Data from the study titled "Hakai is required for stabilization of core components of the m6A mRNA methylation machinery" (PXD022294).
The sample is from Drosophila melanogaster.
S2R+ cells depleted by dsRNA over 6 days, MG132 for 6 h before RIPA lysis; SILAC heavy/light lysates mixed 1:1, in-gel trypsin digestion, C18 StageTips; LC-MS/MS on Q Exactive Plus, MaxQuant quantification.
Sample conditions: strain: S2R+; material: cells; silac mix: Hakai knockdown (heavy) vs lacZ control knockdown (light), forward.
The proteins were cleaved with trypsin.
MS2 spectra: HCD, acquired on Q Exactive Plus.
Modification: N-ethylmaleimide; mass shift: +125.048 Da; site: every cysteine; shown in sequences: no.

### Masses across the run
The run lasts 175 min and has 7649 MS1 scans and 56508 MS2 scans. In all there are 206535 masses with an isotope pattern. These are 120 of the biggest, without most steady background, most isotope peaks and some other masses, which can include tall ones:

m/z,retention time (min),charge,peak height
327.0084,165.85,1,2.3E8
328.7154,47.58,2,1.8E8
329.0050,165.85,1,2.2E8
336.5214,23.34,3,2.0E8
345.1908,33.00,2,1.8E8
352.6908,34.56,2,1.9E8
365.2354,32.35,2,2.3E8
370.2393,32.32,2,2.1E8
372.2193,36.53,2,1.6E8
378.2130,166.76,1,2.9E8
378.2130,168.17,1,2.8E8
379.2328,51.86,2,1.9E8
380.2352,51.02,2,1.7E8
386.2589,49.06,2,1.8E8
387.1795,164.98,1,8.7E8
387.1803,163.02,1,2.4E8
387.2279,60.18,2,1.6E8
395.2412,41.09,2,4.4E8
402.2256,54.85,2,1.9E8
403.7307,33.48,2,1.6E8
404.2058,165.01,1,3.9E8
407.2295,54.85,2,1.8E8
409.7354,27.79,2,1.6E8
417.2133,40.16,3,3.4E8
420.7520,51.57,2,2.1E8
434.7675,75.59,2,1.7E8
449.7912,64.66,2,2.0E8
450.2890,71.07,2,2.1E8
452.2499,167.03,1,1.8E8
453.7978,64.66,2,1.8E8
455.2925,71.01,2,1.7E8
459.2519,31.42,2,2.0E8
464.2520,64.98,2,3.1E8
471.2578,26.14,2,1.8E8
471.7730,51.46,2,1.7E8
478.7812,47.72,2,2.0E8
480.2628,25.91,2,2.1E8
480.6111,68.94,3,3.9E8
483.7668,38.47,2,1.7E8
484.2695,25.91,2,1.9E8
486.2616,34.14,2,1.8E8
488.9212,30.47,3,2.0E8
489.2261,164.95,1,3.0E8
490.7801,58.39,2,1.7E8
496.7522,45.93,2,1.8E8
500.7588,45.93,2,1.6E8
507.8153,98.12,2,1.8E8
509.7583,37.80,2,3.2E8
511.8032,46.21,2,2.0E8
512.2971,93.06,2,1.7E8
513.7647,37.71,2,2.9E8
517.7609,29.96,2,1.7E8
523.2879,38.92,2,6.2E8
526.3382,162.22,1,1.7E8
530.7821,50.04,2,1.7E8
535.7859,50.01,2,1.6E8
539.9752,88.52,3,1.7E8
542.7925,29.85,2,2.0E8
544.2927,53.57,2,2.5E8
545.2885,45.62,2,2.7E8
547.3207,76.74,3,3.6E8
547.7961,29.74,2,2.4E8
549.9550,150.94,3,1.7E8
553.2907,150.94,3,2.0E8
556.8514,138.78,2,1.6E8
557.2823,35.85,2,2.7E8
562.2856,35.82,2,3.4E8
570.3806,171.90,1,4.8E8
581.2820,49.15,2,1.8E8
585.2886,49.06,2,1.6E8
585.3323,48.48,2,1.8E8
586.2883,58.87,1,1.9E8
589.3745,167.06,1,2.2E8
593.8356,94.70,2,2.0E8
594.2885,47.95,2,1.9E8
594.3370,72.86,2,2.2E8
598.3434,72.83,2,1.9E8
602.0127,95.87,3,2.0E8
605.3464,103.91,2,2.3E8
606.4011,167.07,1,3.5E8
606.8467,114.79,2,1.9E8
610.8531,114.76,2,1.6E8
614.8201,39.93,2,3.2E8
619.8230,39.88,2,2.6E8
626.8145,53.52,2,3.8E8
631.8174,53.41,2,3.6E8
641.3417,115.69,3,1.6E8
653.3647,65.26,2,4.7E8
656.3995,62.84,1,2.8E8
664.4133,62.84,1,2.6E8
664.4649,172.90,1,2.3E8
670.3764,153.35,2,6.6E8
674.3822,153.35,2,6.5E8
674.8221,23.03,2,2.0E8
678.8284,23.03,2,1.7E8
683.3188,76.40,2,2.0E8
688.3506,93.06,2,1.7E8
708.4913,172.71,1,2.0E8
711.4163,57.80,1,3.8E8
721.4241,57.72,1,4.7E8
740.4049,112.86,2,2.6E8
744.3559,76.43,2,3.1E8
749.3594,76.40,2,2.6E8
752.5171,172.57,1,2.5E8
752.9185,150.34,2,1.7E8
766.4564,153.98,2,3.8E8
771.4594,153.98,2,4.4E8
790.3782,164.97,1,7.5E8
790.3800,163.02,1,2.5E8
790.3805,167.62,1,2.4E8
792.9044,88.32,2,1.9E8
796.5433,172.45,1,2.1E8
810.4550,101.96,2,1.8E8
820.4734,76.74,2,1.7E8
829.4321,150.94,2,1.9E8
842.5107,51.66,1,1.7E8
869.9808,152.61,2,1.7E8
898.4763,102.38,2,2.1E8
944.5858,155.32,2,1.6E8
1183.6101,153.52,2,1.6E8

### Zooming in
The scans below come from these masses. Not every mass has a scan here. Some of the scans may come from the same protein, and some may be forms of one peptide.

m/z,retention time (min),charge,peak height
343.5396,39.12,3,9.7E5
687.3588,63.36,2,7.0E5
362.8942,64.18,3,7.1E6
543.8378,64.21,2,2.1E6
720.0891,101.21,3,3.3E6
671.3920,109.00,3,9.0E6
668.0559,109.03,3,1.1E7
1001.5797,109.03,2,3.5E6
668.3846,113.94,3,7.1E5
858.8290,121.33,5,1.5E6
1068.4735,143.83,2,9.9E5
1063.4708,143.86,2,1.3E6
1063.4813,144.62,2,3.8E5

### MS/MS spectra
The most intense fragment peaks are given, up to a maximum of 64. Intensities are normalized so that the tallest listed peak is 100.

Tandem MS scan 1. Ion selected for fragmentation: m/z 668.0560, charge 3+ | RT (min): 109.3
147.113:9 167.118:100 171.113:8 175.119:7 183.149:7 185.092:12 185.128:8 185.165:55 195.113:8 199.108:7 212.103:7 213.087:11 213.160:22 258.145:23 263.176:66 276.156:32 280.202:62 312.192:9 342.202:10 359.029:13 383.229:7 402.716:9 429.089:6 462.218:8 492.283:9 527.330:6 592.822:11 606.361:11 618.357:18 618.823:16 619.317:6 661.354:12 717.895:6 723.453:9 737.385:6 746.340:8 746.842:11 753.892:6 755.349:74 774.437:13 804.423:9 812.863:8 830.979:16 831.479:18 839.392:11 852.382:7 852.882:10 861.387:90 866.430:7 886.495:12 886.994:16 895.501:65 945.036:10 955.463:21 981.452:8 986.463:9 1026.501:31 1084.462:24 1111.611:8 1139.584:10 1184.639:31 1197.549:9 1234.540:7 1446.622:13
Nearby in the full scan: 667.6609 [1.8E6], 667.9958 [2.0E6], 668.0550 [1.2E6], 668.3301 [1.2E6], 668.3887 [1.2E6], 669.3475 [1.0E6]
Hits:
1. LVELLLHPQQNVSTAALR (prob. 0.50)
2. LVELLIHPQQNVSTAALR (prob. 0.50)
Mass alone cannot separate the I and L versions.
Fragment ions (best match):
175.119: y1
618.357: y6
1184.639: y11
592.822: y11(2+)
661.354: y12(2+)
717.895: y13(2+)
774.437: y14(2+)
830.979: y15(2+)
895.501: y16(2+)
945.036: y17(2+)
213.160: b2
342.202: b3
886.495: y16-H2O(2+)
886.994: y16-NH3(2+)
185.165: a2
831.479: y15(2+)+i

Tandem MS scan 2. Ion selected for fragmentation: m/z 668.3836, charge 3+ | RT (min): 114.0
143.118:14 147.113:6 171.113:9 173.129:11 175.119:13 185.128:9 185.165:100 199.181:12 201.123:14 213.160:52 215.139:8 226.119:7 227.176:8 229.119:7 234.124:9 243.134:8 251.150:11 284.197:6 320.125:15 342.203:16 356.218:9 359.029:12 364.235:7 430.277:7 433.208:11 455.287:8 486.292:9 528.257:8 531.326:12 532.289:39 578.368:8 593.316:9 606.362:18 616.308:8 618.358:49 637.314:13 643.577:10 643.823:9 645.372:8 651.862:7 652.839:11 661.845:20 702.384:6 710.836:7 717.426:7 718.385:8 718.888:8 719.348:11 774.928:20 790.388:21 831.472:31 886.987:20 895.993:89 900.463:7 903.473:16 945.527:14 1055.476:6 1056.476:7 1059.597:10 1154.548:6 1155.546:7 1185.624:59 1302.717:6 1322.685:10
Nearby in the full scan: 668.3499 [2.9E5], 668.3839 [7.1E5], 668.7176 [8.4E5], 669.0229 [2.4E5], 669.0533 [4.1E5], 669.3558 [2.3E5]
Hits:
1. LVELLLHPQ[+0.9840]QNVSTAALR (prob. 0.30)
2. LVELLLHPQQ[+0.9840]NVSTAALR (prob. 0.30)
3. LVELLIHPQQ[+0.9840]NVSTAALR (prob. 0.30)
4. LVELLLHPQQN[+0.9840]VSTAALR (prob. 0.05)
Fragment ions (best match):
175.119: y1
430.277: y4
531.326: y5
618.358: y6
717.426: y7
831.472: y8
1185.624: y11
593.316: y11(2+)
1322.685: y12
661.845: y12(2+)
718.385: y13(2+)
774.928: y14(2+)
895.993: y16(2+)
945.527: y17(2+)
213.160: b2
342.203: b3
455.287: b4
652.839: y12-H2O(2+)
886.987: y16-H2O(2+)
185.165: a2
185.128: AL internal
199.181: LL-CO internal
201.123: VE-CO internal
215.139: EL-CO internal
227.176: LL internal
229.119: VE internal
243.134: EL internal
251.150: LH internal
356.218: ELL internal
364.235: LLH internal
718.888: y13(2+)+i

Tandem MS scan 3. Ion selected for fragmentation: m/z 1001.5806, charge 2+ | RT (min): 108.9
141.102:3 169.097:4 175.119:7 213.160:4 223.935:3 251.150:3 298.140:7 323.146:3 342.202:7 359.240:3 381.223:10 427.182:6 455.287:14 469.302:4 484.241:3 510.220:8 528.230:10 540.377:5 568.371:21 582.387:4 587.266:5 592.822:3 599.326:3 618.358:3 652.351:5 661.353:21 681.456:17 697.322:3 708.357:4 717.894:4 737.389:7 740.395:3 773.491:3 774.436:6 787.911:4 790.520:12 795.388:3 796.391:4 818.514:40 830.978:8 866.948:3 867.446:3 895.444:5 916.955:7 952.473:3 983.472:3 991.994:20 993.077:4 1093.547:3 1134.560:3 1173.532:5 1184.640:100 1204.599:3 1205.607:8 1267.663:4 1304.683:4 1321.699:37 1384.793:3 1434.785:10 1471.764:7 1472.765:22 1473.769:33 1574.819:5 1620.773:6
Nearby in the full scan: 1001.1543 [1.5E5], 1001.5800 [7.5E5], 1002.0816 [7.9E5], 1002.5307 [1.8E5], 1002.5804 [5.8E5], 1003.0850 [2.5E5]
Hits:
1. LVELLLHPQQNVSTAALR (prob. 0.50)
2. LVELLIHPQQNVSTAALR (prob. 0.50)
Mass alone cannot separate the I and L versions.
Fragment ions (best match):
175.119: y1
359.240: y3
618.358: y6
1184.640: y11
592.822: y11(2+)
1321.699: y12
661.353: y12(2+)
1434.785: y13
717.894: y13(2+)
774.436: y14(2+)
830.978: y15(2+)
213.160: b2
342.202: b3
455.287: b4
568.371: b5
681.456: b6
818.514: b7
1384.793: b12
1304.683: y12-NH3
652.351: y12-H2O(2+)
540.377: a5
790.520: a7
251.150: LH internal
469.302: ELLL internal

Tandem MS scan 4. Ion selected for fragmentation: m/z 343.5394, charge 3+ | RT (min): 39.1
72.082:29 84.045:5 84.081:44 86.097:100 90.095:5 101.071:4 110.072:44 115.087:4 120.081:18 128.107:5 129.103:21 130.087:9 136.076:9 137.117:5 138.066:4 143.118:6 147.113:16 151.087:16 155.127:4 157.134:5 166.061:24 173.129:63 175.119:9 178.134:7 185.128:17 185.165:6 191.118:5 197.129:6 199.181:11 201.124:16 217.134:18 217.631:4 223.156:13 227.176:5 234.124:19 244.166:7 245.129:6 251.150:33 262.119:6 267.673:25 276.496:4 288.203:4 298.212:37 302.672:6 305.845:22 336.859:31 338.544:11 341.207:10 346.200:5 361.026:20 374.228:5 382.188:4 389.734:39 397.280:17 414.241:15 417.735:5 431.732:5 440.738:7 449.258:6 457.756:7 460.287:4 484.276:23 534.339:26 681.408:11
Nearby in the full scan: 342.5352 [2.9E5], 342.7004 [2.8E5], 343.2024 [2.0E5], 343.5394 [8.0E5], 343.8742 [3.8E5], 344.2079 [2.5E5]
Hits:
1. LHPFHVIR[+10.0083] (prob. 0.99)
Fragment ions:
185.128: y1
298.212: y2
397.280: y3
534.339: y4
267.673: y4(2+)
681.408: y5
341.207: y5(2+)
389.734: y6(2+)
305.845: y7(3+)
251.150: b2
223.156: a2
217.134: PF-CO internal
245.129: PF internal
382.188: HPF internal
72.082: immonium V
86.097: immonium L/I
110.072: immonium H
120.081: immonium F

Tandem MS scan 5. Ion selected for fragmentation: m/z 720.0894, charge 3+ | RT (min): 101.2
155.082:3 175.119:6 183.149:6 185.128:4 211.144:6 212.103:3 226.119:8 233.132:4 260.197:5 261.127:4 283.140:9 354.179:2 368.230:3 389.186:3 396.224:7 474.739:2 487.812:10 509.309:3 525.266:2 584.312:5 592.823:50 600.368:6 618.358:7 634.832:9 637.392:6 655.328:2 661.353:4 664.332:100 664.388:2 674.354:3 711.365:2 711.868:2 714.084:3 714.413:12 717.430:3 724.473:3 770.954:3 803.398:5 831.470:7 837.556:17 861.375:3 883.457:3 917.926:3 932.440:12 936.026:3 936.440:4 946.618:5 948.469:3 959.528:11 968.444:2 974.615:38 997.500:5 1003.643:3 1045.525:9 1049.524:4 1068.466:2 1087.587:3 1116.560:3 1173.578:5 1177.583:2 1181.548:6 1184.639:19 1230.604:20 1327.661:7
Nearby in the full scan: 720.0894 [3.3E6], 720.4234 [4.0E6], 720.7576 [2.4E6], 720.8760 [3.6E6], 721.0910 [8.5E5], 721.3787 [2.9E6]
Hits:
1. RLVELLLHPQQNVSTAALR (prob. 0.50)
2. RLVELLIHPQQNVSTAALR (prob. 0.50)
Mass alone cannot separate the I and L versions.
Fragment ions (best match):
175.119: y1
618.358: y6
717.430: y7
831.470: y8
959.528: y9
1087.587: y10
1184.639: y11
592.823: y11(2+)
661.353: y12(2+)
724.473: b6
837.556: b7
974.615: b8
487.812: b8(2+)
600.368: b10(2+)
770.954: b13(2+)
936.026: b17(2+)
584.312: y11-NH3(2+)
946.618: a8
714.084: parent-H2O(3+)
714.413: parent-NH3(3+)
185.128: AL internal
226.119: PQ internal
354.179: PQQ internal
Likely also present: IPGGAIEESCVLK/2 at m/z 720.88, with b2 211.144, y2 260.197, b5 396.224, b6 509.309, y5 674.354, y6 803.398, y7 932.440, y8 1045.525, y9 1116.560, y10 1173.578, b11 1181.548, y11 1230.604, y12 1327.661

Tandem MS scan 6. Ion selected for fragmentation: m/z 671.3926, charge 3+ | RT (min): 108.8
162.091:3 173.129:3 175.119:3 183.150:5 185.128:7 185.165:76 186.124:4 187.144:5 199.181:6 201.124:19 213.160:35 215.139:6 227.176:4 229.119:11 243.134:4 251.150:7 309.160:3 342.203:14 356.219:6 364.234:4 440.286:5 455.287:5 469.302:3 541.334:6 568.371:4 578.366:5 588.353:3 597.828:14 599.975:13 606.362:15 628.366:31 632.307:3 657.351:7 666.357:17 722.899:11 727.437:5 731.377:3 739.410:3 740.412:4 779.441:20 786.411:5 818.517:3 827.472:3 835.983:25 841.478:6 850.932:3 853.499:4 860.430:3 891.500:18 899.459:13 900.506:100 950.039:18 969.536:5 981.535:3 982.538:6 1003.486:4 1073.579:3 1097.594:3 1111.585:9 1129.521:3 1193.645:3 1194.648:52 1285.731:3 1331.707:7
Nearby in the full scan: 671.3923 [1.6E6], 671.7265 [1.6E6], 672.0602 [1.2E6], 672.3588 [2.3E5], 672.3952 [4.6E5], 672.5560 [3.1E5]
Hits:
1. LVELLLHPQQNVSTAALR[+10.0083] (prob. 0.50)
2. LVELLIHPQQNVSTAALR[+10.0083] (prob. 0.50)
Mass alone cannot separate the I and L versions.
Fragment ions (best match):
185.128: y1
440.286: y4
541.334: y5
628.366: y6
727.437: y7
841.478: y8
969.536: y9
1097.594: y10
1194.648: y11
597.828: y11(2+)
1331.707: y12
666.357: y12(2+)
722.899: y13(2+)
779.441: y14(2+)
835.983: y15(2+)
900.506: y16(2+)
950.039: y17(2+)
213.160: b2
342.203: b3
455.287: b4
568.371: b5
818.517: b7
1285.731: b11
657.351: y12-H2O(2+)
827.472: y15-NH3(2+)
891.500: y16-H2O(2+)
185.165: a2
199.181: LL-CO internal
201.124: VE-CO internal
215.139: EL-CO internal
227.176: LL internal
229.119: VE internal
243.134: EL internal
251.150: LH internal
356.219: ELL internal
364.234: LLH internal
469.302: ELLL internal

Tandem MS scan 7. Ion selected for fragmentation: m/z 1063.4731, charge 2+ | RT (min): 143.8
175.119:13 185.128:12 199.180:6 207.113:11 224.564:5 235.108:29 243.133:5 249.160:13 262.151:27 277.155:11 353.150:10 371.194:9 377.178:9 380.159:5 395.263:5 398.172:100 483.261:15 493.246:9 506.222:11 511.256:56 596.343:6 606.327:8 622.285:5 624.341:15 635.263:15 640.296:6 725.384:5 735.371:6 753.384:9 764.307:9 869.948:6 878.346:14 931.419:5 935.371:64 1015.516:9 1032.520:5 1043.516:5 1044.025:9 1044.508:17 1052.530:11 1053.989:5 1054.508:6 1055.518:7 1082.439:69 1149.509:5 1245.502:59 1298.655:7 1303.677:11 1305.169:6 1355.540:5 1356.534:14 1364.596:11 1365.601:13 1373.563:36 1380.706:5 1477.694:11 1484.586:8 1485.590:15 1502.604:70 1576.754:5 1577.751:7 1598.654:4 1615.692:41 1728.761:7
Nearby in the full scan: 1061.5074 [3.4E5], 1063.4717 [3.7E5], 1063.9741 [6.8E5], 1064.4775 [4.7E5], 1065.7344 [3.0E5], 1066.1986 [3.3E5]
Hits:
1. SFYIIEQYFGNEEEDSR (prob. 0.99)
Fragment ions:
175.119: y1
262.151: y2
377.178: y3
506.222: y4
635.263: y5
764.307: y6
878.346: y7
935.371: y8
1082.439: y9
1245.502: y10
1373.563: y11
1502.604: y12
1615.692: y13
1728.761: y14
235.108: b2
398.172: b3
511.256: b4
624.341: b5
753.384: b6
1044.508: b8
1356.534: y11-NH3
1484.586: y12-H2O
1485.590: y12-NH3
1598.654: y13-NH3
380.159: b3-H2O
493.246: b4-H2O
606.327: b5-H2O
735.371: b6-H2O
207.113: a2
483.261: a4
596.343: a5
725.384: a6
243.133: IE internal
249.160: YI-CO internal
277.155: YI internal
371.194: IEQ internal

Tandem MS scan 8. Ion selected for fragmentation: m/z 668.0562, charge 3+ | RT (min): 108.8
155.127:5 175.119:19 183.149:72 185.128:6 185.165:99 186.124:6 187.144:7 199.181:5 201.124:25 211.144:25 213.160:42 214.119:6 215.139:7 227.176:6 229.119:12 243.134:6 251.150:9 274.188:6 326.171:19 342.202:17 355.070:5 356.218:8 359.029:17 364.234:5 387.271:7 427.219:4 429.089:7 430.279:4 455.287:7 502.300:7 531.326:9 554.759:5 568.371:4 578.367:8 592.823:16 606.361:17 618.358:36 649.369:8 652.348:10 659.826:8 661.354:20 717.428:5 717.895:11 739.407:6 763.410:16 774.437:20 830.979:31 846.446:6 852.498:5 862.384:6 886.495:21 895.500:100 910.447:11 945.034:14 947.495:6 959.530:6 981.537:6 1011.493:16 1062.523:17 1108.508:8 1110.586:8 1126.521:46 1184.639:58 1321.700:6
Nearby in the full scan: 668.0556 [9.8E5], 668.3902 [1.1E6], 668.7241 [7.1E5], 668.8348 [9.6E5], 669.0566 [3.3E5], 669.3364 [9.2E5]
Hits:
1. LVELLLHPQQNVSTAALR (prob. 0.50)
2. LVELLIHPQQNVSTAALR (prob. 0.50)
Mass alone cannot separate the I and L versions.
Fragment ions (best match):
175.119: y1
430.279: y4
531.326: y5
618.358: y6
717.428: y7
959.530: y9
1184.639: y11
592.823: y11(2+)
1321.700: y12
661.354: y12(2+)
717.895: y13(2+)
774.437: y14(2+)
830.979: y15(2+)
895.500: y16(2+)
945.034: y17(2+)
213.160: b2
342.202: b3
455.287: b4
568.371: b5
652.348: y12-H2O(2+)
886.495: y16-H2O(2+)
185.165: a2
185.128: AL internal
186.124: NV-CO internal
199.181: LL-CO internal
201.124: VE-CO internal
214.119: NV internal
215.139: EL-CO internal
227.176: LL internal
229.119: VE internal
243.134: EL internal
251.150: LH internal
356.218: ELL internal
364.234: LLH internal

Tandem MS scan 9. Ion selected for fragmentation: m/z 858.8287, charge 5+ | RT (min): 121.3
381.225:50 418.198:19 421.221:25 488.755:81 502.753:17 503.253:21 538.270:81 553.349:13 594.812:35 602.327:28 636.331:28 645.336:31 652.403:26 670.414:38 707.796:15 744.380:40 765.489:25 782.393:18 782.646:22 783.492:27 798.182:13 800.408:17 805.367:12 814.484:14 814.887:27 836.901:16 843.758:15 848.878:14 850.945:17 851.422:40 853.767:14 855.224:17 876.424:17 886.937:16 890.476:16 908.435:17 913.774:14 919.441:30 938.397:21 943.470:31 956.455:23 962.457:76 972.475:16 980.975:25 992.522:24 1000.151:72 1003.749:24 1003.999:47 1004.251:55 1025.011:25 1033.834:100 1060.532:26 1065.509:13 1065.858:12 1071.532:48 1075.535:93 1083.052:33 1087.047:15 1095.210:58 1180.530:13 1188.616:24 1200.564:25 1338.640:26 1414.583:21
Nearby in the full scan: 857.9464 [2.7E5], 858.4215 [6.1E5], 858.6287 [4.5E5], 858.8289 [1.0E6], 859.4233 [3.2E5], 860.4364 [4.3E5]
Hits:
1. FQTRPNPYAITIEECGGLDKIEYLQAHENRDIYHK selected as M+3 (prob. 0.90)
Fragment ions:
908.435: y14(2+)
800.408: y20(3+)
876.424: y21(3+)
919.441: y22(3+)
962.457: y23(3+)
1000.151: y24(3+)
1033.834: y25(3+)
1071.532: y26(3+)
1095.210: y27(3+)
744.380: b6
421.221: b7(2+)
502.753: b8(2+)
1075.535: b9
538.270: b9(2+)
1188.616: b10
594.812: b10(2+)
645.336: b11(2+)
636.331: b11-H2O(2+)
503.253: b8(2+)+i

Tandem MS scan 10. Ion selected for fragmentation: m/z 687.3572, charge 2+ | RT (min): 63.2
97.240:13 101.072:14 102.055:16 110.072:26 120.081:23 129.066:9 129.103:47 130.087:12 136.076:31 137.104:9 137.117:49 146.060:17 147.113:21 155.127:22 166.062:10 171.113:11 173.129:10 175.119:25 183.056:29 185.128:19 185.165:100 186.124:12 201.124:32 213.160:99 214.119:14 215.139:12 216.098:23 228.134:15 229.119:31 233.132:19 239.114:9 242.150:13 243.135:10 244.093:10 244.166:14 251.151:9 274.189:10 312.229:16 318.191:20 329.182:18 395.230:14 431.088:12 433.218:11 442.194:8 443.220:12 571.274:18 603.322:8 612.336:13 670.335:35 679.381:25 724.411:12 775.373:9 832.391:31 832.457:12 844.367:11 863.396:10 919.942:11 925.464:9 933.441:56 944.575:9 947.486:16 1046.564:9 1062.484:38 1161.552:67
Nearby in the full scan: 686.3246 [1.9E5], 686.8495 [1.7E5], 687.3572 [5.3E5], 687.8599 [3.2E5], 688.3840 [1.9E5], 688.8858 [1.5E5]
Hits:
1. IVVETGGDAVDYK[+8.0142] (prob. 0.99)
Fragment ions:
155.127: y1
318.191: y2
433.218: y3
603.322: y5
775.373: y7
832.391: y8
933.441: y9
1062.484: y10
1161.552: y11
213.160: b2
312.229: b3
137.117: y1-H2O
185.165: a2
216.098: TGG internal
244.093: GDA internal
102.055: immonium E
136.076: immonium Y

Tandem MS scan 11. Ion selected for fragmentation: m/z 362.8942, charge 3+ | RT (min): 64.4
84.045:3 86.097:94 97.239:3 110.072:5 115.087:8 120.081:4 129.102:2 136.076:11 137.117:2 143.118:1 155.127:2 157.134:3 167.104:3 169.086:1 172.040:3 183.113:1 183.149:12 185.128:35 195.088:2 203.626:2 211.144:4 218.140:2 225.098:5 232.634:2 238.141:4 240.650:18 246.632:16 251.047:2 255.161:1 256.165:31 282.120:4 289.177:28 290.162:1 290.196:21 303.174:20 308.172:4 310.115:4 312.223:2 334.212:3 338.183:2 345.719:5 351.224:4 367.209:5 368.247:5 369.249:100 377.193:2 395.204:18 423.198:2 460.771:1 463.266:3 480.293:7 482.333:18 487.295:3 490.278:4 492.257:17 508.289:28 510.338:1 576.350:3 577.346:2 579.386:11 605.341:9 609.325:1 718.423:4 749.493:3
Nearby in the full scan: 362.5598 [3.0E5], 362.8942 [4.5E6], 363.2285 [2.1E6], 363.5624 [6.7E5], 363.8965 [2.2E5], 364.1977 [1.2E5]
Hits:
1. ISHGLPILAR[+10.0083] (prob. 0.99)
Fragment ions:
185.128: y1
256.165: y2
369.249: y3
482.333: y4
579.386: y5
290.196: y5(2+)
749.493: y7
487.295: y9(2+)
338.183: b3
395.204: b4
508.289: b5
605.341: b6
303.174: b6(2+)
718.423: b7
183.113: b2-H2O
377.193: b4-H2O
490.278: b5-H2O
367.209: a4
480.293: a5
577.346: a6
183.149: LP-CO internal
195.088: HG internal
211.144: LP internal
225.098: SH internal
282.120: SHG internal
308.172: HGL internal
86.097: immonium L/I
110.072: immonium H

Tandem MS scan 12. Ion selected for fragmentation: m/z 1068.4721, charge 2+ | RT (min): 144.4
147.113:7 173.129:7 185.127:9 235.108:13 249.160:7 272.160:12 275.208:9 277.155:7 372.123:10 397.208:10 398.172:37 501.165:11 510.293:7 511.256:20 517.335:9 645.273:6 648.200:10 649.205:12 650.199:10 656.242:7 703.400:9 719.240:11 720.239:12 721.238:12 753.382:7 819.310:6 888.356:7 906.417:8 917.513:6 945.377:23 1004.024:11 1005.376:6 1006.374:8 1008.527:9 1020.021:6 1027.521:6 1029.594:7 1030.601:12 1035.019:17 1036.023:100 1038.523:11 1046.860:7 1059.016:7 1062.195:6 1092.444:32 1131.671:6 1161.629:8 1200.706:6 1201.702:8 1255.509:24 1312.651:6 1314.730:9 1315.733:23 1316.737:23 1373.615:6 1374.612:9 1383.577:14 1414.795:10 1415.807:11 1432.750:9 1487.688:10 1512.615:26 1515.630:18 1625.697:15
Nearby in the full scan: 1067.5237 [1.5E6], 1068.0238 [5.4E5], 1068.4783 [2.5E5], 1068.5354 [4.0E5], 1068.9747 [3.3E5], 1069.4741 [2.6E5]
Compared with scan 7, the neutral mass is about 10.00 Da heavier. Shared peaks include scan 7's b2, b3, b4 and b6. Moved by the same mass: that scan's y5 to 645.273, y7 to 888.356, y8 to 945.377, y9 to 1092.444, y10 to 1255.509.
Hits:
1. SFYIIEQYFGNEEEDSR[+10.0083] (prob. 0.90)
Fragment ions:
185.127: y1
272.160: y2
645.273: y5
888.356: y7
945.377: y8
1092.444: y9
1255.509: y10
1383.577: y11
1512.615: y12
1625.697: y13
235.108: b2
398.172: b3
511.256: b4
753.382: b6

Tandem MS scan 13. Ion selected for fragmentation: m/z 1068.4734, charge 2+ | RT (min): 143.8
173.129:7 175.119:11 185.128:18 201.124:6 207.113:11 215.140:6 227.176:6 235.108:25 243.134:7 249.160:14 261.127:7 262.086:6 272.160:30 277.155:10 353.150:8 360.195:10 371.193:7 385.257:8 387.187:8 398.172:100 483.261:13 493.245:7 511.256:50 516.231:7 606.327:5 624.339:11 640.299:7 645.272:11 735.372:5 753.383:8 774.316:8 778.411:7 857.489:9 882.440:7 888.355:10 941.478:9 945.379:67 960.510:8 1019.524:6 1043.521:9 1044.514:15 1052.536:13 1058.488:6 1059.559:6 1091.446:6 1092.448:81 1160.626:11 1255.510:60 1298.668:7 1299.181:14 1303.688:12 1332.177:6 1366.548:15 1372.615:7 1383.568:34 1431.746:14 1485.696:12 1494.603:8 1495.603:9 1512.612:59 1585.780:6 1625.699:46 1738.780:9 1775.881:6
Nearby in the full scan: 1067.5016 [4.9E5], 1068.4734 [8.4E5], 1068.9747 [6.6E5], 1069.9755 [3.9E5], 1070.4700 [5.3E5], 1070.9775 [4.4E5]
The same precursor as scan 12. The peaks in common include that scan's y5, y7, y8, y9, y10, y11, y12 and y13.
Hits:
1. SFYIIEQYFGNEEEDSR[+10.0083] (prob. 0.99)
Fragment ions:
185.128: y1
272.160: y2
387.187: y3
516.231: y4
645.272: y5
774.316: y6
888.355: y7
945.379: y8
1092.448: y9
1255.510: y10
1383.568: y11
1512.612: y12
1625.699: y13
1738.780: y14
235.108: b2
398.172: b3
511.256: b4
624.339: b5
753.383: b6
1044.514: b8
1366.548: y11-NH3
1494.603: y12-H2O
493.245: b4-H2O
606.327: b5-H2O
735.372: b6-H2O
207.113: a2
483.261: a4
215.140: IE-CO internal
227.176: II internal
243.134: IE internal
249.160: YI-CO internal
277.155: YI internal
371.193: IEQ internal
1495.603: y12-H2O+i

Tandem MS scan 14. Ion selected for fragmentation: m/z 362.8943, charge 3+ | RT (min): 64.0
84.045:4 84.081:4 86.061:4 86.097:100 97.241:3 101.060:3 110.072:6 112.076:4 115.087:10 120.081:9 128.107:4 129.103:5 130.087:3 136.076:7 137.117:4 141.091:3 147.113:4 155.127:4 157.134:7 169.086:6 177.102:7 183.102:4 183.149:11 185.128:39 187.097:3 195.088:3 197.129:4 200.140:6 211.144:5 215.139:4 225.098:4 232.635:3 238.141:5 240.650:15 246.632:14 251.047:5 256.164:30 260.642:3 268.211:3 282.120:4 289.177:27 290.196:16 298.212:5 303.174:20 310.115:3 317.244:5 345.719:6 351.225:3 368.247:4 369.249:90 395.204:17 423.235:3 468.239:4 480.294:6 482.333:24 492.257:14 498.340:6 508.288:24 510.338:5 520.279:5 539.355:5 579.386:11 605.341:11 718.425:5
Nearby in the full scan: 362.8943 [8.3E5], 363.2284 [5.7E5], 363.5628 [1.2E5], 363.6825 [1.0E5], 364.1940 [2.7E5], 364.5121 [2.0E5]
The same precursor as scan 11 and at about the same time. Recurring here: that scan's b6(2+), b7, y1, y2, y3, y4, y5 and y5(2+).
Hits:
1. ISHGLPILAR[+10.0083] (prob. 0.99)
Fragment ions:
185.128: y1
256.164: y2
369.249: y3
482.333: y4
579.386: y5
290.196: y5(2+)
395.204: b4
508.288: b5
605.341: b6
303.174: b6(2+)
718.425: b7
480.294: a5
183.149: LP-CO internal
195.088: HG internal
211.144: LP internal
225.098: SH internal
282.120: SHG internal
298.212: ILA internal
86.097: immonium L/I
110.072: immonium H

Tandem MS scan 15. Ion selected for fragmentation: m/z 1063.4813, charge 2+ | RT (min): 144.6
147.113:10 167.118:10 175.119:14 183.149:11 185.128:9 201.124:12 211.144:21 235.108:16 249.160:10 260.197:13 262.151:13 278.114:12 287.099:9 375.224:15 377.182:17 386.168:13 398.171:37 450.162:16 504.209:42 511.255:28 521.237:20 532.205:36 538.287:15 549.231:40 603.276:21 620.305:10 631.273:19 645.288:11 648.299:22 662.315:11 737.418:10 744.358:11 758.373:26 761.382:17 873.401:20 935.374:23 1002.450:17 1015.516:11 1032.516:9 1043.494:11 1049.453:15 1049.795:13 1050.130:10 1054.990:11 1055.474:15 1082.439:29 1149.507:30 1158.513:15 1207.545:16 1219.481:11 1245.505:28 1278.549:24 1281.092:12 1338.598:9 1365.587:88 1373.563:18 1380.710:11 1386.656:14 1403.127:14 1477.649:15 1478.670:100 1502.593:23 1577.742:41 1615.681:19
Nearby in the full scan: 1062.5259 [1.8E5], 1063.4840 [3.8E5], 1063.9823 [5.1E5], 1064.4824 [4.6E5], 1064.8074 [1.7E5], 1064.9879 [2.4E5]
Same precursor as scan 7. The peaks in common include scan 7's y2, y3, y8, y9, y10, y11, y12 and y13.
Hits:
1. SFYIIEQYFGNEEEDSR (prob. 0.90)
Fragment ions:
175.119: y1
262.151: y2
377.182: y3
935.374: y8
1082.439: y9
1245.505: y10
1373.563: y11
1502.593: y12
1615.681: y13
235.108: b2
398.171: b3
511.255: b4

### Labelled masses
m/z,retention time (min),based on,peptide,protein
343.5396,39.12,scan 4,LHPFHVIR[+10.0083],RpL10
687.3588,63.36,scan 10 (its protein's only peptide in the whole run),IVVETGGDAVDYK[+8.0142],Vang (rests on one peptide)
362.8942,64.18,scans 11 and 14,ISHGLPILAR[+10.0083],Kap-alpha1
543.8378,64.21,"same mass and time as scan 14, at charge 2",ISHGLPILAR[+10.0083],Kap-alpha1
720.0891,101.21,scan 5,RLVELLLHPQQNVSTAALR (I or L uncertain),Kap-alpha1
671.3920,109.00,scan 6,LVELLLHPQQNVSTAALR[+10.0083] (I or L uncertain),Kap-alpha1
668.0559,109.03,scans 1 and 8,LVELLLHPQQNVSTAALR (I or L uncertain),Kap-alpha1
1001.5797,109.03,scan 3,LVELLLHPQQNVSTAALR (I or L uncertain),Kap-alpha1
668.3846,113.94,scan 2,LVELLLHPQ[+0.9840]QNVSTAALR (site uncertain),Kap-alpha1
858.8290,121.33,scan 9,FQTRPNPYAITIEECGGLDKIEYLQAHENRDIYHK selected as M+3,Kap-alpha1
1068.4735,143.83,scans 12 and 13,SFYIIEQYFGNEEEDSR[+10.0083],Kap-alpha1
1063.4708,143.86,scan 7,SFYIIEQYFGNEEEDSR,Kap-alpha1
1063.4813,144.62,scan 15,SFYIIEQYFGNEEEDSR,Kap-alpha1

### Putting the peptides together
- Scans 1, 2, 3, 5, 6, 7, 8, 9, 11, 12, 13, 14 and 15: 5 peptides of Importin subunit alpha (Kap-alpha1, O76521). These scans cover residues 263-272, 311-329 and 468-519 of its 543 residues.